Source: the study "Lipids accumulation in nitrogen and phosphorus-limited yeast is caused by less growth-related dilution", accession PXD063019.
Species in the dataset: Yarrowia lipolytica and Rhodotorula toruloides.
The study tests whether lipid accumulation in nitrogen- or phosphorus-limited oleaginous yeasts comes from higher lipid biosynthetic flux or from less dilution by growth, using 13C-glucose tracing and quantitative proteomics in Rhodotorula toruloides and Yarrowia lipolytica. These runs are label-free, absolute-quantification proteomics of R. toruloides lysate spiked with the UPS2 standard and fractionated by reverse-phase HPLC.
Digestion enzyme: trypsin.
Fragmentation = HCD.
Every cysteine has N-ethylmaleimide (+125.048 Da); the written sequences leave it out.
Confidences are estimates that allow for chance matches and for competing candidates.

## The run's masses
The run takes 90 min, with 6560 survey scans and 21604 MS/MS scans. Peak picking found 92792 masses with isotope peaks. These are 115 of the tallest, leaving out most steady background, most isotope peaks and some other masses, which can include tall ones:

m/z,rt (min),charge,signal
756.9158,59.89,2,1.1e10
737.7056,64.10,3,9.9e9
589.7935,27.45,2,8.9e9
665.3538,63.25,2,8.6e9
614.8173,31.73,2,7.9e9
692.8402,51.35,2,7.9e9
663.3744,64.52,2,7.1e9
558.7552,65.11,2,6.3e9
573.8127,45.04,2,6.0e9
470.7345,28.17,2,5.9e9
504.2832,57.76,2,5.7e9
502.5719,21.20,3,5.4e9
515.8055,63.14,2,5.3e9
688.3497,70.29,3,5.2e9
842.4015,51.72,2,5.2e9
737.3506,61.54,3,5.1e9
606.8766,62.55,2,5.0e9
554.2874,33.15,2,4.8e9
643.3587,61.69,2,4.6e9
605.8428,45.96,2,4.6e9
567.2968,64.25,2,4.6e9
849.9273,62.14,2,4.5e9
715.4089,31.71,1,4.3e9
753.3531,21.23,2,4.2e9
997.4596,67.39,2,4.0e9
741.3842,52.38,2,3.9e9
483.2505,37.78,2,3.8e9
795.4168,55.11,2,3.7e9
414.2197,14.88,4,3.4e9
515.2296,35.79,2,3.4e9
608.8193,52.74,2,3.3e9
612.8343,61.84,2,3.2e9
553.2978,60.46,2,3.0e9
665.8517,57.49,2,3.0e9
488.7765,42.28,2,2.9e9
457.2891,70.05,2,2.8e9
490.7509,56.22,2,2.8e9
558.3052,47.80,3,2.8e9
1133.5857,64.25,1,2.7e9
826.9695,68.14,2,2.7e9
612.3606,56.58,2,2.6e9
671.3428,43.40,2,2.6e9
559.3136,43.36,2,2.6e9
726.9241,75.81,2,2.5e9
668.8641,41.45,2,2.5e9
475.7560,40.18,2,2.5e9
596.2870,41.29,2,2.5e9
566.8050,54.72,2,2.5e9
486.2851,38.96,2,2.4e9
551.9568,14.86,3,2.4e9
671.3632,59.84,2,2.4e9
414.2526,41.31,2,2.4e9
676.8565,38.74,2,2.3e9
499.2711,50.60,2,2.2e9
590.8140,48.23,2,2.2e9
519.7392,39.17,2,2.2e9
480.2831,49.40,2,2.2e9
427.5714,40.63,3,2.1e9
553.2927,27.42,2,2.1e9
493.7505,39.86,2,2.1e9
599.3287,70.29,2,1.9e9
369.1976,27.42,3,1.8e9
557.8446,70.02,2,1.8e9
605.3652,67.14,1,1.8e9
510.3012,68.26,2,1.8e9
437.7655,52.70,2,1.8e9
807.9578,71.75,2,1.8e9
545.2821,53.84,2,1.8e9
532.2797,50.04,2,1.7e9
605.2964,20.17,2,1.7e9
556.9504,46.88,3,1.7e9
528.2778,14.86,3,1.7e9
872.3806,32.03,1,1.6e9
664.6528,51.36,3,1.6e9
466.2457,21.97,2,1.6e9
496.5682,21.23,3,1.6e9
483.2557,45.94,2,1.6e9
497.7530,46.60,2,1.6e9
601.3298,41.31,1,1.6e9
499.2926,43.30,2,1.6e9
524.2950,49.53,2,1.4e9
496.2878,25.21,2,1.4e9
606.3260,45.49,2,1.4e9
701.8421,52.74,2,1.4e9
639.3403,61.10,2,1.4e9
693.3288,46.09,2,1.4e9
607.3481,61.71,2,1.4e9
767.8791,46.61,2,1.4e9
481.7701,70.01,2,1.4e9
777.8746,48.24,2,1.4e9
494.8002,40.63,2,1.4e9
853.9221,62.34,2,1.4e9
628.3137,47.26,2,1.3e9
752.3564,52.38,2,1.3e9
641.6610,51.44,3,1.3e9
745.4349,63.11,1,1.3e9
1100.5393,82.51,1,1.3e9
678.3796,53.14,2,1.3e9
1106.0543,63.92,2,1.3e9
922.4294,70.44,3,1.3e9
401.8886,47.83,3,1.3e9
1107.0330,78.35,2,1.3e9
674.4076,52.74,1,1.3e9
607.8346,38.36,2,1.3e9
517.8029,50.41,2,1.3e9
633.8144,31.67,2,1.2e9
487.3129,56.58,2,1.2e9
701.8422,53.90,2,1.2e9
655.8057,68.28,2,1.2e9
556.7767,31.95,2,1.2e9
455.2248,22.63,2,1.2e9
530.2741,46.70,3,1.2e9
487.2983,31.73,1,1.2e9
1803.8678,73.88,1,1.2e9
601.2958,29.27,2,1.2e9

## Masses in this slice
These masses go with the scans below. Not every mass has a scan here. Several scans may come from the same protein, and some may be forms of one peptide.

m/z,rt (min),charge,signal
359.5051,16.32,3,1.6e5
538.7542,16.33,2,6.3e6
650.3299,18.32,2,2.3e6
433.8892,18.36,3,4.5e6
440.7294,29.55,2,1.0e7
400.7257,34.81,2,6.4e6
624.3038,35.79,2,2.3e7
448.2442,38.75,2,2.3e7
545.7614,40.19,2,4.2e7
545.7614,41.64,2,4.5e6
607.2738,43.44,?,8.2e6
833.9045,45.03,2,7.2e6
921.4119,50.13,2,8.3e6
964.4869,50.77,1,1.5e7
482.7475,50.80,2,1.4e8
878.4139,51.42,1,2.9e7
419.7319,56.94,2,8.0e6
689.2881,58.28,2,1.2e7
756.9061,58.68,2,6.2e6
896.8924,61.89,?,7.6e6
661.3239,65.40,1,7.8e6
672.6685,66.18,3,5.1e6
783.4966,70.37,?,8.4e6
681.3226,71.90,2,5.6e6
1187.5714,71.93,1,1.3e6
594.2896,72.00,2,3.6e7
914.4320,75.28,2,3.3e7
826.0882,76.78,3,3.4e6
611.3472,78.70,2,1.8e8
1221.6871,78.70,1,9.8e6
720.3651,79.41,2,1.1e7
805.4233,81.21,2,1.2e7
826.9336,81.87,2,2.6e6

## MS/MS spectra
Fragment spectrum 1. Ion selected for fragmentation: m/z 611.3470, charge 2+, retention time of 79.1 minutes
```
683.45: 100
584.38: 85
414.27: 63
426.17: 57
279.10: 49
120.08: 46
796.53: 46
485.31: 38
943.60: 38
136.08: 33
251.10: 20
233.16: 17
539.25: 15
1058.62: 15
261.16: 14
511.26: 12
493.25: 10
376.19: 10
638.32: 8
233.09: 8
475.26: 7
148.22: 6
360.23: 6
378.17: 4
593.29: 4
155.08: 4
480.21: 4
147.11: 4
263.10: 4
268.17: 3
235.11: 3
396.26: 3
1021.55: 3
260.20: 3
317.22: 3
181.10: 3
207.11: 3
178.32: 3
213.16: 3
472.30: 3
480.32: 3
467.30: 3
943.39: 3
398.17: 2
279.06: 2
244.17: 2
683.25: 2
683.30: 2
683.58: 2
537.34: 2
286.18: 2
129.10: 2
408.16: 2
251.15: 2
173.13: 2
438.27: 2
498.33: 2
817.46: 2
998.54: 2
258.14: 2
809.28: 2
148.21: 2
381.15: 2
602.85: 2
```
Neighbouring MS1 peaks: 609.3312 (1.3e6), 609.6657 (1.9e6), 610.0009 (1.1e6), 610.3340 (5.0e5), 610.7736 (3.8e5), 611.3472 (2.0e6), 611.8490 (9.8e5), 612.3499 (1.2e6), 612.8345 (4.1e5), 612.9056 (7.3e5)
Annotated peaks:
mz,ion
120.08,imm F
129.10,y1-H2O+
136.08,imm Y
147.11,y1+
155.08,internal-PG
213.16,internal-LV
233.16,internal-FL-CO
235.11,internal-DF-CO
251.10,a2+
260.20,y2+
261.16,internal-FL
263.10,internal-DF
268.17,internal-VAP
279.10,b2+
317.22,y3+
360.23,internal-FLV
376.19,internal-DFL
396.26,y4-H2O+
398.17,a3+
408.16,b3-H2O+
414.27,y4+
426.17,b3+
472.30,y9++
475.26,internal-DFLV
485.31,y5+
511.26,a4+
539.25,b4+
584.38,y6+
638.32,b5+
683.45,y7+
796.53,y8+
943.60,y9+
1058.62,y10+
Top candidate: YDFLVVAPGLK
Certainty: high

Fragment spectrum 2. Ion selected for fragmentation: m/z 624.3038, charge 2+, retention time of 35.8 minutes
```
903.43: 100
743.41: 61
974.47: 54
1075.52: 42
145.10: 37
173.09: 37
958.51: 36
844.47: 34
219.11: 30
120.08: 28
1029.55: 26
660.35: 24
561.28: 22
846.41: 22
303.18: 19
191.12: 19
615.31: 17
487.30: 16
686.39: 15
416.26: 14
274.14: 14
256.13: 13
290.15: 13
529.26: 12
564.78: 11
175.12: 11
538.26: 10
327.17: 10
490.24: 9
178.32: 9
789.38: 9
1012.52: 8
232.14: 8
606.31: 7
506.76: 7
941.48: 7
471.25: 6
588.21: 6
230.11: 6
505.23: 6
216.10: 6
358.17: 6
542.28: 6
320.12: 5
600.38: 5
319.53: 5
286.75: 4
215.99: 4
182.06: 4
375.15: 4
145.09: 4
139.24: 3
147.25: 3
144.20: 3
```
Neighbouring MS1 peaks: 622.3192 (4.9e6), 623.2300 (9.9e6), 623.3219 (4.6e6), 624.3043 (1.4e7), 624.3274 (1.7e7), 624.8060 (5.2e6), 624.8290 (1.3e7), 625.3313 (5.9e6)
Annotated peaks:
mz,ion
145.10,a2+
173.09,b2+
175.12,y1+
256.13,b3-H2O+
274.14,b3+
327.17,b4-H2O+
490.24,y3+
529.26,y10-H2O++
538.26,y10++
561.28,y4+
564.78,y11-H2O++
660.35,y5+
789.38,y6+
846.41,y7+
903.43,y8+
974.47,y9+
1075.52,y10+
Top candidate: TATAGGEVAWER
Certainty: high
Probable second peptide in the scan: FAANTGAQAIAGR [z=2] - b2+ 219.11, y2+ 232.14, b3+ 290.15, y3+ 303.18, y4+ 416.26, y5+ 487.30, y7+ 686.39, y8+ 743.41, y9+ 844.47, y10+ 958.51, y11+ 1029.55

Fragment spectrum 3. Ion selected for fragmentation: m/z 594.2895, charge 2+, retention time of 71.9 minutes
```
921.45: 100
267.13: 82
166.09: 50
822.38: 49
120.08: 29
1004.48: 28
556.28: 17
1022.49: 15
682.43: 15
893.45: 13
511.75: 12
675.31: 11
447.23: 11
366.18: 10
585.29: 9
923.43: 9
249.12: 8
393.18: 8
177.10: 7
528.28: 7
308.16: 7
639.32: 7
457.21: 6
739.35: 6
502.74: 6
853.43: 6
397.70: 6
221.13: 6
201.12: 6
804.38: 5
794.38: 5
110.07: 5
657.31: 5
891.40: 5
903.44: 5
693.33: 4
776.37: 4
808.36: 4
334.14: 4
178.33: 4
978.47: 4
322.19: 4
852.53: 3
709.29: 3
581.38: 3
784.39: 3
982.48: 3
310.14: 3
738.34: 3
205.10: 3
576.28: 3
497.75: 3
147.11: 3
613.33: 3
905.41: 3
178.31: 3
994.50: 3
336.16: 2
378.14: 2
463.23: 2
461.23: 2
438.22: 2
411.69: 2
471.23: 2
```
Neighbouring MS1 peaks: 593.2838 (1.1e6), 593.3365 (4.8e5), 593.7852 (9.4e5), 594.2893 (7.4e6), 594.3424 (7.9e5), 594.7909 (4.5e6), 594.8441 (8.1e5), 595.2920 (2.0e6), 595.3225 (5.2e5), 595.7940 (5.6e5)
Annotated peaks:
mz,ion
110.07,imm H
120.08,imm F
166.09,y1+
201.12,a2+
249.12,y2-H2O+
267.13,y2+
310.14,internal-PPD
366.18,b3+
411.69,b7++
457.21,internal-PPDF
461.23,b8++
463.23,b4+
471.23,y8-H2O++
502.74,b9-H2O++
511.75,b9++
556.28,internal-PPDFV
585.29,precursor-H2O++
675.31,b6+
794.38,a7+
822.38,b7+
893.45,a8+
903.44,b8-H2O+
921.45,b8+
994.50,a9+
1004.48,b9-H2O+
1022.49,b9+
Top candidate: LDHPPDFVTF
Certainty: high

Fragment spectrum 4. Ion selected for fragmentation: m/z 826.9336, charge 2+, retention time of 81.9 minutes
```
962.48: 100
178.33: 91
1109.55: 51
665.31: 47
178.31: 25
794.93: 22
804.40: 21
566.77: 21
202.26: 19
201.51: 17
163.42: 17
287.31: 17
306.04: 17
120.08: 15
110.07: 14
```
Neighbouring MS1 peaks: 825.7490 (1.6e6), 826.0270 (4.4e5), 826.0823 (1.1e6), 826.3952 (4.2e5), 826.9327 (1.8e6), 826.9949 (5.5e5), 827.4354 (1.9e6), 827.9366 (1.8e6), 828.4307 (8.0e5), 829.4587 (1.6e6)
Annotated peaks:
mz,ion
120.08,imm F
665.31,y5+
794.93,precursor-CH4SO++
962.48,y8+
1109.55,y9+
Top candidate: AVLM(ox)LFPVTPEYEK
Certainty: low

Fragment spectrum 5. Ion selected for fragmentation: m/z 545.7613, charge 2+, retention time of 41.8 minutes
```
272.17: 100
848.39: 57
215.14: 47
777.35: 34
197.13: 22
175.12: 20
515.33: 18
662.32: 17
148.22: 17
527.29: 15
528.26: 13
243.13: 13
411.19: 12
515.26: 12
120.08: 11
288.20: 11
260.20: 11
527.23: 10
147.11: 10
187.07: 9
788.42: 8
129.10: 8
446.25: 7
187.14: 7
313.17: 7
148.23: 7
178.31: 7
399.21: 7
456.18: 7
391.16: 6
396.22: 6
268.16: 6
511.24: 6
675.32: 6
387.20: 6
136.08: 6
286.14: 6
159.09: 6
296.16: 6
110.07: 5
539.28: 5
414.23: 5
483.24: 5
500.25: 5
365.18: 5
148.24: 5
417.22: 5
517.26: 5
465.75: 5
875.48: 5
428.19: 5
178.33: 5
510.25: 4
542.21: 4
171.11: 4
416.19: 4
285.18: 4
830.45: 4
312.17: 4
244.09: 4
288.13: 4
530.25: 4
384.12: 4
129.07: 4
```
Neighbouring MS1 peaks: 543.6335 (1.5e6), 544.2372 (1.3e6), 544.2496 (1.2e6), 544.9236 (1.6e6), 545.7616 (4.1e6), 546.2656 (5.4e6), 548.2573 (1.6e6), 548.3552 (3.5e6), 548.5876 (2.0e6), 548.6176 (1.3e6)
Annotated peaks:
mz,ion
120.08,imm F
175.12,y1+
187.07,internal-AD
215.14,a2+
243.13,b2+
244.09,internal-QD
272.17,y2+
296.16,b3-H2O+
387.20,y3+
391.16,internal-DFQ
411.19,b4-H2O+
515.26,y4+
662.32,y5+
777.35,y6+
848.39,y7+
Top candidate: EIADFQDPR
Certainty: high

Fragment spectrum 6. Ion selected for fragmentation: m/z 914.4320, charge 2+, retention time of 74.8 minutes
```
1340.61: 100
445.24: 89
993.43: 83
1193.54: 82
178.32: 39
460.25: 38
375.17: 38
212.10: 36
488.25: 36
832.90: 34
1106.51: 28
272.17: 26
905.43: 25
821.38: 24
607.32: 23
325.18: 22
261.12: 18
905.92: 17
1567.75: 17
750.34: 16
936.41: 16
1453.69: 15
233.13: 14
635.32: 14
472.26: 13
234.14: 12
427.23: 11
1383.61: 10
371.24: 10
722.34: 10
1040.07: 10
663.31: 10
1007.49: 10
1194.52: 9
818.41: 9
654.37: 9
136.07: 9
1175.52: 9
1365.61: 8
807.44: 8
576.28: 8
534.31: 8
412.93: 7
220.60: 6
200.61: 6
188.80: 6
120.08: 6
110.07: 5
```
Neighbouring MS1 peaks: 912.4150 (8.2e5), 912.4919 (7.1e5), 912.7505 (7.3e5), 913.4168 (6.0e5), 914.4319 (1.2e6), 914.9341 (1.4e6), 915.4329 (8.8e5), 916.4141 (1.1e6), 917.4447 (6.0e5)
Annotated peaks:
mz,ion
120.08,imm F
136.07,imm Y
212.10,internal-PN
233.13,a2+
234.14,y2+
261.12,b2+
325.18,internal-PNI
375.17,b3+
427.23,y4-H2O+
445.24,y4+
460.25,a4+
472.26,internal-PNIF
488.25,b4+
576.28,y5+
607.32,a5+
635.32,b5+
663.31,y6+
722.34,b6+
750.34,y7+
818.41,b7-NH3+
821.38,y8+
832.90,y16++
905.43,precursor-H2O++
905.92,precursor-NH3++
936.41,y9+
993.43,y10+
1007.49,b9+
1106.51,y11+
1175.52,y12-H2O+
1193.54,y12+
1340.61,y13+
1365.61,b13-H2O+
1383.61,b13+
1453.69,y14+
1567.75,y15+
Top candidate: YPNIFSLGDASSMPNSK
Certainty: high

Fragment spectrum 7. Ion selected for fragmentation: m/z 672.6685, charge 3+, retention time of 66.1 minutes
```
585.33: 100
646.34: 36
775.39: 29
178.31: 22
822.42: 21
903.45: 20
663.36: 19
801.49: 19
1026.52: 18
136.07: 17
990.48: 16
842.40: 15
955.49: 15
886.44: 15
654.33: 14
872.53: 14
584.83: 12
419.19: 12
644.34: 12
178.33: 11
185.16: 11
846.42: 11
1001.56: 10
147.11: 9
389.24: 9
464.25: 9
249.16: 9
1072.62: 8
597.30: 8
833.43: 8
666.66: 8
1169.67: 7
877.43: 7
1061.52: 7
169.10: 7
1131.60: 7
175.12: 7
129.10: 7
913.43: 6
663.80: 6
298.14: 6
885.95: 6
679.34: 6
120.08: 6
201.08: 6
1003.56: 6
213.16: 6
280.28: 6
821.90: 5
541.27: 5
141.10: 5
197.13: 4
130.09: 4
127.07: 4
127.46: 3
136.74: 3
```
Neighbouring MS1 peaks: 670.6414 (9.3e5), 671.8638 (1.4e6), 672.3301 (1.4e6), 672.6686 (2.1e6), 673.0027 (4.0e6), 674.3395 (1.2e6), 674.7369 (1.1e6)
Annotated peaks:
mz,ion
129.10,y1-H2O+
130.09,y1-NH3+
136.07,imm Y
147.11,y1+
249.16,a2+
389.24,y3+
646.34,y6+
666.66,precursor-H2O+++
679.34,y14-NH3++
775.39,y7+
842.40,b7+
846.42,y8+
903.45,y9+
955.49,b8+
990.48,y10+
1026.52,b9+
1061.52,y11+
Top candidate: YLDLHEALASGAEGAELEK
Certainty: high

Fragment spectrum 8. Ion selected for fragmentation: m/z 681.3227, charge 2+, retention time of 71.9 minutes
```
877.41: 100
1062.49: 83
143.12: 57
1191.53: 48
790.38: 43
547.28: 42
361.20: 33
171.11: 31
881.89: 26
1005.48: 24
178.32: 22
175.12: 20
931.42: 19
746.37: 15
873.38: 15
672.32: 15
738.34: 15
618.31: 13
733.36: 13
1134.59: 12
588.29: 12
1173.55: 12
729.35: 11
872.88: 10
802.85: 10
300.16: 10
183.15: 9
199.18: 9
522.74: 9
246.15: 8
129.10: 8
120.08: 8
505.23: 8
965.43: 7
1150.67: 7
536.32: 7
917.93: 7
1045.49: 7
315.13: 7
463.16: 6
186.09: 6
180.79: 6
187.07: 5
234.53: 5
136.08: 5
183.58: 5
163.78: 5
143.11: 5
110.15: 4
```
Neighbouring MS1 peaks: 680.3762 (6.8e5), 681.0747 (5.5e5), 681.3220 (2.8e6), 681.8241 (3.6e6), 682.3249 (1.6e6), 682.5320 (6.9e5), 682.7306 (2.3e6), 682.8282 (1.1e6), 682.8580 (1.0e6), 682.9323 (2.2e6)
Annotated peaks:
mz,ion
143.12,a2+
171.11,b2+
175.12,y1+
186.09,internal-GQ
187.07,internal-EG
300.16,b3+
315.13,internal-EGQ
361.20,y2+
522.74,y8-H2O++
547.28,y3+
672.32,precursor-H2O++
733.36,y4+
790.38,y5+
877.41,y6+
1005.48,y7+
1062.49,y8+
1191.53,y9+
Top candidate: GLEGQSGWWWR
Certainty: high

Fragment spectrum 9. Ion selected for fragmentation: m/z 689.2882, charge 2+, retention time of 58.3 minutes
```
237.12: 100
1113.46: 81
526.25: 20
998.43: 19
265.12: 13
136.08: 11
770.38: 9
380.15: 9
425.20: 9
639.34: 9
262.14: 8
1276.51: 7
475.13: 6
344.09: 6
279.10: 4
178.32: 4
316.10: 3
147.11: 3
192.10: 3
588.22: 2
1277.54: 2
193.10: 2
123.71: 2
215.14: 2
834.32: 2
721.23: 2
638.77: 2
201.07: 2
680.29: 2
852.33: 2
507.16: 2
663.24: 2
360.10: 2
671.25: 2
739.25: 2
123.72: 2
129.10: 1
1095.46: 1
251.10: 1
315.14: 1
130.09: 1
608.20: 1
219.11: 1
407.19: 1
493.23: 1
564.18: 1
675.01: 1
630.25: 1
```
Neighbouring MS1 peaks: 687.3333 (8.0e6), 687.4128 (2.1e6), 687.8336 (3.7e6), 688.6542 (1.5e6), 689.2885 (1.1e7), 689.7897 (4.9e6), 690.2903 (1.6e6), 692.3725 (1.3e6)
Annotated peaks:
mz,ion
129.10,y1-H2O+
130.09,y1-NH3+
136.08,imm Y
147.11,y1+
215.14,internal-IT
237.12,a2+
251.10,internal-YD-CO
262.14,y2+
265.12,b2+
279.10,internal-YD
316.10,internal-DC-CO
344.09,internal-DC
360.10,internal-CM
380.15,b3+
407.19,y3-H2O+
425.20,y3+
475.13,internal-DCM
493.23,internal-ITYD
507.16,internal-YDC
526.25,y4+
588.22,internal-DCMI
608.20,b4+
630.25,y9-NH3++
638.77,y9++
639.34,y5+
680.29,precursor-H2O++
721.23,b5-H2O+
770.38,y6+
834.32,b6-H2O+
852.33,b6+
998.43,y7+
1113.46,y8+
1276.51,y9+
Top candidate: TYDCMITYDK
Certainty: high

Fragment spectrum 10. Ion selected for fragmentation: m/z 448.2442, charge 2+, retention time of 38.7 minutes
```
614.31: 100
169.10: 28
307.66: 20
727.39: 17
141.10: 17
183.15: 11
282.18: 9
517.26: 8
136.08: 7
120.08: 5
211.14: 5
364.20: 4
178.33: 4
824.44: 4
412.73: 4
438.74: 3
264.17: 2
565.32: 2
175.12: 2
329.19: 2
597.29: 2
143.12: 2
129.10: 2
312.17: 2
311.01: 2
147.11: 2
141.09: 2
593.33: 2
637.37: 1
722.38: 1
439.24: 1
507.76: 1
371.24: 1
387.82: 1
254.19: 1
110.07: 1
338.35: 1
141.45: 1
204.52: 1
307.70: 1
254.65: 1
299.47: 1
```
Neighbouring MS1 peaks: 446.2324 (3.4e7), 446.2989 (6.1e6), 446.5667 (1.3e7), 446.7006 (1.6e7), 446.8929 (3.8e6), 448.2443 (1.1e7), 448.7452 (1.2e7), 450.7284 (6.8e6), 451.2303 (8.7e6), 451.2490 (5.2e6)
Annotated peaks:
mz,ion
141.10,a2+
169.10,b2+
175.12,y1+
183.15,internal-PL-CO
211.14,internal-PL
254.19,a3+
264.17,b3-H2O+
282.18,b3+
307.66,y6++
312.17,y3-NH3+
329.19,y3+
364.20,y7++
412.73,y8++
439.24,precursor-H2O++
517.26,y5+
614.31,y6+
727.39,y7+
824.44,y8+
Top candidate: APLPGMGPR
Certainty: high

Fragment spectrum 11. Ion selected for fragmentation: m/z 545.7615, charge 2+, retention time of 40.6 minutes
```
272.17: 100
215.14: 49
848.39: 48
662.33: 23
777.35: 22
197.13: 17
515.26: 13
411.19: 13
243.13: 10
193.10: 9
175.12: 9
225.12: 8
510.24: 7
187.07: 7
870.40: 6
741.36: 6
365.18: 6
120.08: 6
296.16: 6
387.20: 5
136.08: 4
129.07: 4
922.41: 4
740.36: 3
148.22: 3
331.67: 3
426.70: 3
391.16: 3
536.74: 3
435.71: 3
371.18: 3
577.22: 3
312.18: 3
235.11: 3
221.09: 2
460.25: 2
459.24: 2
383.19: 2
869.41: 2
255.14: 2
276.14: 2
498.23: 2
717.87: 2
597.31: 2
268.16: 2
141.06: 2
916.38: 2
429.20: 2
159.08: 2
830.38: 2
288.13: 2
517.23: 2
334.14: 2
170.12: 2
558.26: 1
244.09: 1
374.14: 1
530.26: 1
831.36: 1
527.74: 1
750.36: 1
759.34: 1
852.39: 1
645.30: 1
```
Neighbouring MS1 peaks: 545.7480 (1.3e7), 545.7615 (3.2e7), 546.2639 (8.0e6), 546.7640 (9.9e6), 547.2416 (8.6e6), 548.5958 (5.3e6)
Same precursor as scan 5. Shared peaks include that scan's b2+, y1+, y2+, y3+, y4+, y5+, y6+ and y7+.
Annotated peaks:
mz,ion
120.08,imm F
159.08,internal-AD-CO
175.12,y1+
187.07,internal-AD
215.14,a2+
225.12,b2-H2O+
243.13,b2+
244.09,internal-QD
255.14,y2-NH3+
272.17,y2+
276.14,internal-FQ
296.16,b3-H2O+
331.67,y5++
334.14,internal-ADF
387.20,y3+
391.16,internal-DFQ
411.19,b4-H2O+
429.20,b4+
498.23,y4-NH3+
515.26,y4+
558.26,b5-H2O+
645.30,y5-NH3+
662.33,y5+
759.34,y6-H2O+
777.35,y6+
830.38,y7-H2O+
831.36,y7-NH3+
848.39,y7+
Top candidate: EIADFQDPR
Certainty: high

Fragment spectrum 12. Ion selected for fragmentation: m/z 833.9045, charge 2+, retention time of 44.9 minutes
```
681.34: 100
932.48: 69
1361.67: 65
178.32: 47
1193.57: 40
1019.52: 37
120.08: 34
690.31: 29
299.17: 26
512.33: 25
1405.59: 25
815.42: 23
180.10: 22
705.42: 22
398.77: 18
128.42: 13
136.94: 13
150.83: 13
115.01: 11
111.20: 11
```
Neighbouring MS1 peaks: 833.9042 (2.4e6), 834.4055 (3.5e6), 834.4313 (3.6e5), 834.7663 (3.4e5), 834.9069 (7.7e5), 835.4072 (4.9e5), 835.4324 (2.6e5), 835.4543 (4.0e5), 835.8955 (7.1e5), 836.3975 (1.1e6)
Annotated peaks:
mz,ion
120.08,imm F
681.34,y15++
932.48,y10+
1019.52,y11+
1193.57,y13+
1361.67,y15+
Top candidate: SAFPASSSPLSSGSSAAR
Certainty: low

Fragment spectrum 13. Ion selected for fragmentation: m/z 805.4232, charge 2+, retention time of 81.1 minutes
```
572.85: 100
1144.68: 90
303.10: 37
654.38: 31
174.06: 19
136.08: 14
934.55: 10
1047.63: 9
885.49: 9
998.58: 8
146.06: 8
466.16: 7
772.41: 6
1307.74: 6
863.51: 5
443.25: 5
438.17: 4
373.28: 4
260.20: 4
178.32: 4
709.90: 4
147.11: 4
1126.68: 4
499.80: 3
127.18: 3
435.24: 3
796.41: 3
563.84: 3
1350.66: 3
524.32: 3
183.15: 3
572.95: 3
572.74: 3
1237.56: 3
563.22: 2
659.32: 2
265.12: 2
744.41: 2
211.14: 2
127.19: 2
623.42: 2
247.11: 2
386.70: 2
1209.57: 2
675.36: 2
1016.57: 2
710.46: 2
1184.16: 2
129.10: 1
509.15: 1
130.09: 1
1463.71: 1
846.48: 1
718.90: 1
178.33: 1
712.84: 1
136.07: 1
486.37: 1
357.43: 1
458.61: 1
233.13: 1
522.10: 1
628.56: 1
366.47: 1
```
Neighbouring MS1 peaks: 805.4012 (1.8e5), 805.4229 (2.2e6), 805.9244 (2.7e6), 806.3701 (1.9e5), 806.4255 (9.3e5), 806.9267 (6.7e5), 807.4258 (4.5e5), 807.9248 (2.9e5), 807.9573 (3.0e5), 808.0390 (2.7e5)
Annotated peaks:
mz,ion
129.10,y1-H2O+
130.09,y1-NH3+
136.08,imm Y
146.06,a1+
147.11,y1+
174.06,b1+
183.15,internal-PL-CO
211.14,internal-PL
260.20,y2+
303.10,b2+
373.28,y3+
435.24,internal-PLAH(ox)
438.17,a3+
466.16,b3+
486.37,y4+
524.32,y9++
563.22,b4+
563.84,y10-H2O++
572.85,y10++
623.42,y5+
654.38,y11++
659.32,internal-PLAH(ox)SH
709.90,y12-H2O++
710.46,y6+
718.90,y12++
796.41,precursor-H2O++
846.48,y7-NH3+
863.51,y7+
934.55,y8+
1047.63,y9+
1126.68,y10-H2O+
1144.68,y10+
1209.57,a10+
1237.56,b10+
1307.74,y11+
1350.66,b11+
Top candidate: (ac)-MEYPLAH(ox)SHLLLK
Certainty: high

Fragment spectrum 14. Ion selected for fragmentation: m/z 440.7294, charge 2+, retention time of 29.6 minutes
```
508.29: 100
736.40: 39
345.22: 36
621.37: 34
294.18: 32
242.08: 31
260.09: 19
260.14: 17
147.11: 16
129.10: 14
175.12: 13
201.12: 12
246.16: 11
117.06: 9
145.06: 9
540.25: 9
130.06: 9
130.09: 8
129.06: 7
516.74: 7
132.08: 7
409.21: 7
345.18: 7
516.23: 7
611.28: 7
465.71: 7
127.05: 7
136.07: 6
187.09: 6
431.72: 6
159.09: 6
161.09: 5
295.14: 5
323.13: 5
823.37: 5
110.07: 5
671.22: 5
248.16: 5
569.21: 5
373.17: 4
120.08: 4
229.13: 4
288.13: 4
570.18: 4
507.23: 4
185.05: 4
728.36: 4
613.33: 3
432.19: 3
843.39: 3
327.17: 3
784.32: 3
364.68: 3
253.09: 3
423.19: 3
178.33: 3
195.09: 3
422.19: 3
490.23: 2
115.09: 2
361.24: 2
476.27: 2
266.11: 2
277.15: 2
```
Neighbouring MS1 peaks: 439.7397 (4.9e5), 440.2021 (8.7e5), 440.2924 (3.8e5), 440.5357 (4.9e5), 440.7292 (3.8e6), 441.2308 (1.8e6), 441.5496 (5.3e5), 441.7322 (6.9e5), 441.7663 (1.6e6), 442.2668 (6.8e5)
Annotated peaks:
mz,ion
117.06,a2+
127.05,b2-H2O+
136.07,imm Y
145.06,b2+
175.12,y1+
229.13,y2-NH3+
242.08,b3-H2O+
246.16,y2+
260.09,b3+
277.15,internal-LY
345.18,a4+
345.22,y3+
373.17,b4+
431.72,precursor-H2O++
508.29,y4+
621.37,y5+
736.40,y6+
Top candidate: GSDLYVAR
Certainty: high

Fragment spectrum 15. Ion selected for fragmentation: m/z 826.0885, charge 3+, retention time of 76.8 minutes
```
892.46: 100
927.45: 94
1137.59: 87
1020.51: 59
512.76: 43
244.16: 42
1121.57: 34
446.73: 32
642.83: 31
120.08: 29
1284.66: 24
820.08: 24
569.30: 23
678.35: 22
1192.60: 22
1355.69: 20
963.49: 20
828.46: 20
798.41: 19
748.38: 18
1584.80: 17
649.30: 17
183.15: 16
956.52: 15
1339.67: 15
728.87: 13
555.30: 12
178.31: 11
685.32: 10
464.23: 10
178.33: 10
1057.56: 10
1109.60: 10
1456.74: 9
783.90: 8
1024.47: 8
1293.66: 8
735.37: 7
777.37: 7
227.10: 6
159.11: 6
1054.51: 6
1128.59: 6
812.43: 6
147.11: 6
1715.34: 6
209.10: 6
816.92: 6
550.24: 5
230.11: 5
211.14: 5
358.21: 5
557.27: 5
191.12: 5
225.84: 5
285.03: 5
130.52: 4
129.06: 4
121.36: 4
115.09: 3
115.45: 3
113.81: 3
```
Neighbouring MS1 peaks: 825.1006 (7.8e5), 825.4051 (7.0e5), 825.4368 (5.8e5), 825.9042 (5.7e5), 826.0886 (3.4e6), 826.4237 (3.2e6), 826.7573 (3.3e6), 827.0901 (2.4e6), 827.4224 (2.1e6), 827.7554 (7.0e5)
Annotated peaks:
mz,ion
120.08,imm F
129.06,internal-GA
147.11,y1+
183.15,internal-PI-CO
211.14,internal-PI
227.10,internal-EP
230.11,internal-ATG
244.16,y2+
358.21,internal-PIF
446.73,y8++
464.23,b8++
512.76,b9++
557.27,b5+
569.30,b10++
642.83,b11++
649.30,internal-PTM(ox)FGV
678.35,b12++
685.32,b6+
728.87,b13++
748.38,b14-H2O++
783.90,b15-H2O++
798.41,b7+
820.08,precursor-H2O+++
828.46,y8-CH4SO+
892.46,y8+
927.45,b8+
956.52,y10-CH4SO+
963.49,y9+
1020.51,y10+
1057.56,y11-CH4SO+
1109.60,a10+
1121.57,y11+
1137.59,b10+
1192.60,y12+
1284.66,b11+
1339.67,y13+
1355.69,b12+
1456.74,b13+
1584.80,b15+
Top candidate: DGVREQIEPIFATGAPTM(ox)FGVPK
Certainty: high

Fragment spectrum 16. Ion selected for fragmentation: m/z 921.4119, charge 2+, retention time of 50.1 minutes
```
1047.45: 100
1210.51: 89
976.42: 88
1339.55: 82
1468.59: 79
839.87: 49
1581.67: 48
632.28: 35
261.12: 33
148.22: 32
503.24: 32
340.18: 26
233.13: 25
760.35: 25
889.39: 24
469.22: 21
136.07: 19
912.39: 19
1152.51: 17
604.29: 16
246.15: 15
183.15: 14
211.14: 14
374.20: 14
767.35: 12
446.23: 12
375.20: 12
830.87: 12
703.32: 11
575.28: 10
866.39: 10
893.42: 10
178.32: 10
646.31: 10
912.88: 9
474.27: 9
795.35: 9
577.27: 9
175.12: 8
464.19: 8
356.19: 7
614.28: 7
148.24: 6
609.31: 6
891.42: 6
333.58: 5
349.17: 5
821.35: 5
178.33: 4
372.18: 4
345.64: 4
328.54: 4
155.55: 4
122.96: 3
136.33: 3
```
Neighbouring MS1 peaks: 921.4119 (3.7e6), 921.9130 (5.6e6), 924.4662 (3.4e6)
Annotated peaks:
mz,ion
136.07,imm Y
175.12,y1+
183.15,internal-PL-CO
211.14,internal-PL
233.13,a2+
246.15,y2+
261.12,b2+
340.18,internal-PLE
356.19,b3-H2O+
374.20,b3+
375.20,y3+
446.23,y4+
469.22,internal-PLEE
503.24,b4+
604.29,a5+
614.28,b5-H2O+
632.28,b5+
646.31,y6+
703.32,internal-PLEEYA
760.35,y7+
767.35,a6+
795.35,b6+
830.87,y15-H2O++
839.87,y15++
866.39,b7+
889.39,y8+
912.39,precursor-H2O++
912.88,precursor-NH3++
976.42,y9+
1047.45,y10+
1210.51,y11+
1339.55,y12+
1468.59,y13+
1581.67,y14+
Top candidate: YPLEEYASENAEAEAR
Certainty: high

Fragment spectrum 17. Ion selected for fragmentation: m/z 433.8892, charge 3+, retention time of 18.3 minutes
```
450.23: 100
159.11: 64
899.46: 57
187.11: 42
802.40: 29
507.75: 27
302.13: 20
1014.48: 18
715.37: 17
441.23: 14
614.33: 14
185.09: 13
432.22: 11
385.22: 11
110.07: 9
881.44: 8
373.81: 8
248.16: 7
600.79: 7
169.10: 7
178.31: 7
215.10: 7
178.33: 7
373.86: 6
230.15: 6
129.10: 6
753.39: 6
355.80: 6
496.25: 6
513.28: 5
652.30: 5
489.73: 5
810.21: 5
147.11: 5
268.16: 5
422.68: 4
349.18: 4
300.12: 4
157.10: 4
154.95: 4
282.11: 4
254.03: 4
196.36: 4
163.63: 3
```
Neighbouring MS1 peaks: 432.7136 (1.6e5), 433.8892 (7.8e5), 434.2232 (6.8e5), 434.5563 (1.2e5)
Annotated peaks:
mz,ion
110.07,imm H
129.10,y1-H2O+
147.11,y1+
157.10,internal-PS-CO
159.11,a2+
169.10,b2-H2O+
185.09,internal-PS
187.11,b2+
215.10,internal-VD
230.15,y2-H2O+
248.16,y2+
268.16,b3-H2O+
282.11,internal-DPS-H2O
300.12,internal-DPS
302.13,internal-SVD
349.18,y6-H2O++
385.22,y3+
441.23,y8-H2O++
450.23,y8++
496.25,y4-NH3+
507.75,y9++
513.28,y4+
600.79,y11++
614.33,y5+
652.30,internal-PSTTQH
715.37,y6+
802.40,y7+
881.44,y8-H2O+
899.46,y8+
1014.48,y9+
Top candidate: VSVDPSTTQHTK
Certainty: high

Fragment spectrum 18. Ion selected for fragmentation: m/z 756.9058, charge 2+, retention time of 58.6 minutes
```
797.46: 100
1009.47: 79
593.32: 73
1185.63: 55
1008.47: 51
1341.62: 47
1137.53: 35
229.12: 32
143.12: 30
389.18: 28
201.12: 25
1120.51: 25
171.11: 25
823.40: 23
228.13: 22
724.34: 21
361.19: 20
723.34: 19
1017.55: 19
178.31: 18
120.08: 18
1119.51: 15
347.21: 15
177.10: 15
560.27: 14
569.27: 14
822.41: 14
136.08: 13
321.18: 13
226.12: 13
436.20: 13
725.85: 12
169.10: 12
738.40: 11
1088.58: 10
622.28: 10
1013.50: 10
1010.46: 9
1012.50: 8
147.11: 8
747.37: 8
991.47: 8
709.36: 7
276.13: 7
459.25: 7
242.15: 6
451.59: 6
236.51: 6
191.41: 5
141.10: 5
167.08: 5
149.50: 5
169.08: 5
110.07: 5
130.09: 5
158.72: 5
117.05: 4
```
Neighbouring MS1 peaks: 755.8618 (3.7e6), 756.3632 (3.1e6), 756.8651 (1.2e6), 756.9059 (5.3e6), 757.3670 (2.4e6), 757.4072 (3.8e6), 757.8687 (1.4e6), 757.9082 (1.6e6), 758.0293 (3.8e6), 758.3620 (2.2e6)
Annotated peaks:
mz,ion
130.09,y1-NH3+
136.08,imm Y
147.11,y1+
201.12,a2+
226.12,internal-PAG
229.12,b2+
389.18,internal-PAGY
593.32,y12++
797.46,y8+
1017.55,y10+
1088.58,y11+
1185.63,y12+
Top candidate: DLVPAGYPPSANIAK
Certainty: fairly high
Probable second peptide in the scan: AVGFQGEVTWDSSK [z=2] - b2+ 171.11, b3+ 228.13, y3+ 321.18, y6+ 723.34, y7+ 822.41, y9+ 1008.47

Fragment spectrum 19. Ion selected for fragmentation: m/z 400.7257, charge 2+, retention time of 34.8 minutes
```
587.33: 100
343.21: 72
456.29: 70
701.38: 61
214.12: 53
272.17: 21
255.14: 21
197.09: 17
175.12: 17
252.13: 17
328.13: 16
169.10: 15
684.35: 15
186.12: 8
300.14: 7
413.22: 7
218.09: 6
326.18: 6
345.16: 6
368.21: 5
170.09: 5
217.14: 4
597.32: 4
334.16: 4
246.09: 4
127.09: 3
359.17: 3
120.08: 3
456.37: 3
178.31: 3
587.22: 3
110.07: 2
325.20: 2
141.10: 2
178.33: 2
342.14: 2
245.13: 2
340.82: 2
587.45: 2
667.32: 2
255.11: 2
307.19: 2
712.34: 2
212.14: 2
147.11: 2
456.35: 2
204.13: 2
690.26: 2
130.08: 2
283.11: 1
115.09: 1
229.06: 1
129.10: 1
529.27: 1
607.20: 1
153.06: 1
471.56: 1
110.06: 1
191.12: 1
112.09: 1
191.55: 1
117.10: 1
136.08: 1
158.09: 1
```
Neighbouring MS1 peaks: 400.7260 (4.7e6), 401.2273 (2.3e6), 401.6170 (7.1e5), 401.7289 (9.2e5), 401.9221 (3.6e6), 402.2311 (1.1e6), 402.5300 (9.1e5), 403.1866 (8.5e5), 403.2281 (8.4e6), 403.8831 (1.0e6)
Annotated peaks:
mz,ion
112.09,imm R-NH3
141.10,internal-AP-CO
158.09,y1-NH3+
169.10,internal-AP
175.12,y1+
186.12,a2+
197.09,b2-NH3+
214.12,b2+
217.14,internal-ML-CO
218.09,internal-NM-CO
245.13,internal-ML
246.09,internal-NM
255.14,y2-NH3+
272.17,y2+
325.20,y3-H2O+
326.18,y3-NH3+
328.13,b3-NH3+
343.21,y3+
345.16,b3+
359.17,internal-NML
413.22,internal-MLAP
456.29,y4+
529.27,b5+
587.33,y5+
684.35,y6-NH3+
701.38,y6+
Top candidate: VNMLAPR
Certainty: high

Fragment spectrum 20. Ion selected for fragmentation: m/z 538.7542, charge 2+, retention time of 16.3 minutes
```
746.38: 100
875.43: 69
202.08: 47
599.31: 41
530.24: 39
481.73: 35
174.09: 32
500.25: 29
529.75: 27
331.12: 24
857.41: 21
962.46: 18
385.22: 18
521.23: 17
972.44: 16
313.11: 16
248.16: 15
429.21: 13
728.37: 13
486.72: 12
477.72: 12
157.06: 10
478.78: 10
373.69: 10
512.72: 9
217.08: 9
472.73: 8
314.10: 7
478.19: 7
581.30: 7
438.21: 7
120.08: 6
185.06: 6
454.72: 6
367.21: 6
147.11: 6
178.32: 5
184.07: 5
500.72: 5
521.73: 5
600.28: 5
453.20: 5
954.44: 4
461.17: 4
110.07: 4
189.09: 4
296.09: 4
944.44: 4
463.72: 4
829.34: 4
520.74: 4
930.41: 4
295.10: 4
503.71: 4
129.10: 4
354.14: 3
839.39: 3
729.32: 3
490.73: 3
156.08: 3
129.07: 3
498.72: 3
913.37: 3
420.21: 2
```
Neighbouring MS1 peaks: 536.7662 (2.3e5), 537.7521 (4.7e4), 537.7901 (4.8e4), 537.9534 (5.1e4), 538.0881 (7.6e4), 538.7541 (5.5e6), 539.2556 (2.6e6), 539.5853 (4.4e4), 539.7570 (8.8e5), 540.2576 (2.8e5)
Annotated peaks:
mz,ion
110.07,imm H
120.08,imm F
129.10,y1-H2O+
147.11,y1+
174.09,a2+
184.07,b2-H2O+
185.06,b2-NH3+
189.09,internal-SE-CO
202.08,b2+
217.08,internal-SE
248.16,y2+
313.11,b3-H2O+
314.10,b3-NH3+
331.12,b3+
367.21,y3-H2O+
373.69,y6++
385.22,y3+
429.21,y7-H2O++
438.21,y7++
461.17,b4-NH3+
472.73,y8-H2O++
478.19,b4+
481.73,y8++
500.25,y4+
529.75,precursor-H2O++
530.24,precursor-NH3++
581.30,y5-H2O+
599.31,y5+
728.37,y6-H2O+
746.38,y6+
829.34,b7+
857.41,y7-H2O+
875.43,y7+
913.37,b8-NH3+
944.44,y8-H2O+
962.46,y8+
Top candidate: NSEFVDHTK
Certainty: high

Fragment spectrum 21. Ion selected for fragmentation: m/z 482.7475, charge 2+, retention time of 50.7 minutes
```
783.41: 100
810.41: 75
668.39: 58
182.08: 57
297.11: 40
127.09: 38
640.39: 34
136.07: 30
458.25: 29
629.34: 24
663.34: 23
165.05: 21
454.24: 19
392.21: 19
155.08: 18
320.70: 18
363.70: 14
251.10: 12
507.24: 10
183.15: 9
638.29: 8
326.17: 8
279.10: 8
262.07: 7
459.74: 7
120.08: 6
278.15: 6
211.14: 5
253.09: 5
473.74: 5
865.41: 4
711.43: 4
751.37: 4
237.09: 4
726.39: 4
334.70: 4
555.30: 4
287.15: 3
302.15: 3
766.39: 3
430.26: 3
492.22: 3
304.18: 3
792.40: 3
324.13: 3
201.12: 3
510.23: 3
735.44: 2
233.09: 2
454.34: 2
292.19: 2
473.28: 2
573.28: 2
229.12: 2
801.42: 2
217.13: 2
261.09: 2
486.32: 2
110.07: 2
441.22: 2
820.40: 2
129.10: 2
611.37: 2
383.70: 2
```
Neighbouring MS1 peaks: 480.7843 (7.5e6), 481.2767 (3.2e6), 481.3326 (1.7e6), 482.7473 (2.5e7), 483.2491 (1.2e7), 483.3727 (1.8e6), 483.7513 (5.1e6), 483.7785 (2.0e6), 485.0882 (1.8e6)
Annotated peaks:
mz,ion
120.08,imm F
127.09,a2+
136.07,imm Y
155.08,b2+
182.08,y1+
183.15,internal-PI-CO
201.12,internal-ID-CO
211.14,internal-PI
229.12,internal-ID
278.15,b5++
279.10,y2-H2O+
297.11,y2+
302.15,b3+
304.18,internal-FR
326.17,internal-PID
334.70,b6++
383.70,b7-NH3++
392.21,b7++
430.26,a4+
441.22,b4-NH3+
454.24,y7++
458.25,b4+
473.74,precursor-H2O++
507.24,y4+
555.30,b5+
611.37,internal-PFRPI
640.39,a6+
663.34,y5+
668.39,b6+
726.39,internal-PFRPID
766.39,b7-NH3+
783.41,b7+
792.40,y6-H2O+
810.41,y6+
Top candidate: GPFRPIDY
Certainty: high

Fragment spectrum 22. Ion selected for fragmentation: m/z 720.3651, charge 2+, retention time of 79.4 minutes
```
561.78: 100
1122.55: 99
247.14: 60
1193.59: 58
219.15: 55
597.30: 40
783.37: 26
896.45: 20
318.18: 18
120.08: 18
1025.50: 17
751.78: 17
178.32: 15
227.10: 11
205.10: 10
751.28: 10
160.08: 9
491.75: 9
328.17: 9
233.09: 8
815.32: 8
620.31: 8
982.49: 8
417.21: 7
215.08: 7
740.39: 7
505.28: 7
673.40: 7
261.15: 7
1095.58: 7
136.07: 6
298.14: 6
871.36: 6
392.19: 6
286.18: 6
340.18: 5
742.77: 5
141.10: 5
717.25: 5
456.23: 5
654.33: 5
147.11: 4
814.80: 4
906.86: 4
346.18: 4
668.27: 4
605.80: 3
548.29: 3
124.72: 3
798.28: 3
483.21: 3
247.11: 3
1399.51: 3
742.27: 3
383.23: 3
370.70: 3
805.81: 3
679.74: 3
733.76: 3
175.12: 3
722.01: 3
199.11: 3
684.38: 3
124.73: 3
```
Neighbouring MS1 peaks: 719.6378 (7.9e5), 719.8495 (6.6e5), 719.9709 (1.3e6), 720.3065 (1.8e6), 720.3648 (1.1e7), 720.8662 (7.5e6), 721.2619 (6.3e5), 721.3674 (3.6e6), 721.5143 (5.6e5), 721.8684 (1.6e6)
Annotated peaks:
mz,ion
120.08,imm F
136.07,imm Y
147.11,y1+
199.11,internal-PE-CO
219.15,a2+
227.10,internal-PE
247.14,b2+
261.15,y2+
298.14,internal-APE
318.18,b3+
340.18,internal-PEI
392.19,y3+
505.28,y4+
561.78,y9++
597.30,y10++
620.31,y5+
783.37,y6+
896.45,y7+
1025.50,y8+
1122.55,y9+
1193.59,y10+
Top candidate: FVAPEIYDLMNK
Certainty: high

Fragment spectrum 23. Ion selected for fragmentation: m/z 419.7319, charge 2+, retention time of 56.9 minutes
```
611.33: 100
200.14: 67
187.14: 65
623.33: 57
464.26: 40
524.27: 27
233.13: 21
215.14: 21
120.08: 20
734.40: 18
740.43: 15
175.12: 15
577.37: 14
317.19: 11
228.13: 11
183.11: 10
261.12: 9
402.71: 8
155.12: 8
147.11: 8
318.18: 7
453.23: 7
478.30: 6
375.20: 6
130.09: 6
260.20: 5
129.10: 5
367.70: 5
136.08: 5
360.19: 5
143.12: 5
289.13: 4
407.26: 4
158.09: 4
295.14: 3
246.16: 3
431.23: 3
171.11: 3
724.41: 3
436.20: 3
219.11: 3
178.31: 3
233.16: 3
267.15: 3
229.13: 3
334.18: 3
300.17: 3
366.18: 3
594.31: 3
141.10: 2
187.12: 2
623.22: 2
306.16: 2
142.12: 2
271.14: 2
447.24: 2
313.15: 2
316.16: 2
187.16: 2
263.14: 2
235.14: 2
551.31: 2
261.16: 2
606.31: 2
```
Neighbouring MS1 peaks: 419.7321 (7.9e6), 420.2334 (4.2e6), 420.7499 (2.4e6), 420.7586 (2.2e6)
Annotated peaks:
mz,ion
120.08,imm F
158.09,y1-NH3+
175.12,y1+
200.14,a2+
219.11,internal-FA
228.13,b2+
229.13,y2-NH3+
246.16,y2+
267.15,internal-FF-CO
295.14,internal-FF
300.17,y3-NH3+
306.16,y5++
317.19,y3+
366.18,internal-FFA
375.20,b3+
447.24,y4-NH3+
464.26,y4+
594.31,y5-NH3+
611.33,y5+
724.41,y6+
Top candidate: NLFFAAR
Certainty: fairly high

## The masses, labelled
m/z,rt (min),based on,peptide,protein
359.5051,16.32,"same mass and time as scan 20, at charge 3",NSEFVDHTK,BY PROTMAP: gi|472580857|gb|EMS18624.1| Xaa-Pro dipeptidase [Rhodosporidium toruloides NP11] gi|647403497|emb|CDR49611.1| RHTO0S28e01640g1_1 [Rhodosporidium toruloides] (A0A0K3CAP4)
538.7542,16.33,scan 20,NSEFVDHTK,BY PROTMAP: gi|472580857|gb|EMS18624.1| Xaa-Pro dipeptidase [Rhodosporidium toruloides NP11] gi|647403497|emb|CDR49611.1| RHTO0S28e01640g1_1 [Rhodosporidium toruloides] (A0A0K3CAP4)
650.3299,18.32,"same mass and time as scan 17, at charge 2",VSVDPSTTQHTK,"Sulfide:quinone oxidoreductase, mitochondrial (A0A2T0ABX1)"
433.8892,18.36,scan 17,VSVDPSTTQHTK,"Sulfide:quinone oxidoreductase, mitochondrial (A0A2T0ABX1)"
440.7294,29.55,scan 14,GSDLYVAR,Armadillo-type fold (A0A2T0A3L8)
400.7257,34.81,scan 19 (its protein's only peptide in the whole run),VNMLAPR,histone acetyltransferase (A0A2S9ZXG8) (rests on one peptide)
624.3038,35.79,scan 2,TATAGGEVAWER,Armadillo-type fold (A0A2T0A3L8)
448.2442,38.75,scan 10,APLPGMGPR,Succinate dehydrogenase assembly factor 3 (A0A0K3CPS8)
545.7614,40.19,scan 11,EIADFQDPR,4-aminobutyrate aminotransferase (A0A0K3CHQ2)
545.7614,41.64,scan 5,EIADFQDPR,4-aminobutyrate aminotransferase (A0A0K3CHQ2)
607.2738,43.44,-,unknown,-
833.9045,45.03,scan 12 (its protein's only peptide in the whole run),SAFPASSSPLSSGSSAAR (uncertain),"non-specific serine/threonine protein kinase (A0A0K3C9W8), if the peptide is right (rests on one peptide)"
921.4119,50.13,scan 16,YPLEEYASENAEAEAR,4-aminobutyrate aminotransferase (A0A0K3CHQ2)
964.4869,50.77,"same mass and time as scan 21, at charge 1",GPFRPIDY,"Sulfide:quinone oxidoreductase, mitochondrial (A0A2T0ABX1)"
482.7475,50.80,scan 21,GPFRPIDY,"Sulfide:quinone oxidoreductase, mitochondrial (A0A2T0ABX1)"
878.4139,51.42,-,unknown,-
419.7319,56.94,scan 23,NLFFAAR,Armadillo-type fold (A0A2T0A3L8)
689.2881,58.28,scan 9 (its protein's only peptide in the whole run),TYDCMITYDK,Autophagy-related protein 3 (A0A2T0AD59) (rests on one peptide)
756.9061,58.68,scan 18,DLVPAGYPPSANIAK,Uncharacterized protein (A0A0K3C7S4)
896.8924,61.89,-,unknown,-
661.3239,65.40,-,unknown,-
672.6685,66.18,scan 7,YLDLHEALASGAEGAELEK,Succinate dehydrogenase assembly factor 3 (A0A0K3CPS8)
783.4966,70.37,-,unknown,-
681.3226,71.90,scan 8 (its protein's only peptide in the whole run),GLEGQSGWWWR,Uncharacterized protein (A0A2T0AFW1) (rests on one peptide)
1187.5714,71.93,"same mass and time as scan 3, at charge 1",LDHPPDFVTF,4-aminobutyrate aminotransferase (A0A0K3CHQ2)
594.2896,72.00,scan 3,LDHPPDFVTF,4-aminobutyrate aminotransferase (A0A0K3CHQ2)
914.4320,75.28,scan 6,YPNIFSLGDASSMPNSK,"Sulfide:quinone oxidoreductase, mitochondrial (A0A2T0ABX1)"
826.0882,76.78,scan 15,DGVREQIEPIFATGAPTM(ox)FGVPK,"Sulfide:quinone oxidoreductase, mitochondrial (A0A2T0ABX1)"
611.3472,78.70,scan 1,YDFLVVAPGLK,"Sulfide:quinone oxidoreductase, mitochondrial (A0A2T0ABX1)"
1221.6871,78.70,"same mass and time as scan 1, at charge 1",YDFLVVAPGLK,"Sulfide:quinone oxidoreductase, mitochondrial (A0A2T0ABX1)"
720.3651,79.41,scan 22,FVAPEIYDLMNK,Armadillo-type fold (A0A2T0A3L8)
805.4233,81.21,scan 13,(ac)-MEYPLAH(ox)SHLLLK,BY PROTMAP: gi|472580857|gb|EMS18624.1| Xaa-Pro dipeptidase [Rhodosporidium toruloides NP11] gi|647403497|emb|CDR49611.1| RHTO0S28e01640g1_1 [Rhodosporidium toruloides] (A0A0K3CAP4)
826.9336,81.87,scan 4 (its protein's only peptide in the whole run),AVLM(ox)LFPVTPEYEK (uncertain),"Ubiquitin carboxyl-terminal hydrolase (A0A0K3C3L1), if the peptide is right (rests on one peptide)"

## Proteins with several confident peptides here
- Scans 1, 6, 15, 17 and 21: 5 peptides of Sulfide:quinone oxidoreductase, mitochondrial (AAT19DRAFT_13564, A0A2T0ABX1). These scans cover residues 131-141, 214-236, 309-337 and 436-443 of its 450 residues.
- Scans 2, 14, 22 and 23: 4 peptides of Armadillo-type fold (AAT19DRAFT_16480, A0A2T0A3L8). These scans cover residues 494-505, 971-978, 2317-2328 and 2629-2635 of its 2843 residues.
- Scans 3, 5, 11 and 16: 3 peptides of 4-aminobutyrate aminotransferase (FGENESH: predicted gene_8.189, A0A0K3CHQ2). These scans cover residues 63-71, 258-273 and 353-362 of its 509 residues.
- Scans 7 and 10: 2 peptides of Succinate dehydrogenase assembly factor 3 (FGENESH: predicted gene_15.130, A0A0K3CPS8). These scans cover residues 329-337 and 611-629 of its 704 residues.
- Scans 13 and 20: 2 peptides of BY PROTMAP: gi|472580857|gb|EMS18624.1| Xaa-Pro dipeptidase [Rhodosporidium toruloides NP11] gi|647403497|emb|CDR49611.1| RHTO0S28e01640g1_1 [Rhodosporidium toruloides] (FGENESH: predicted gene_5.200, A0A0K3CAP4). These scans cover residues 1-13 and 430-438 of its 485 residues.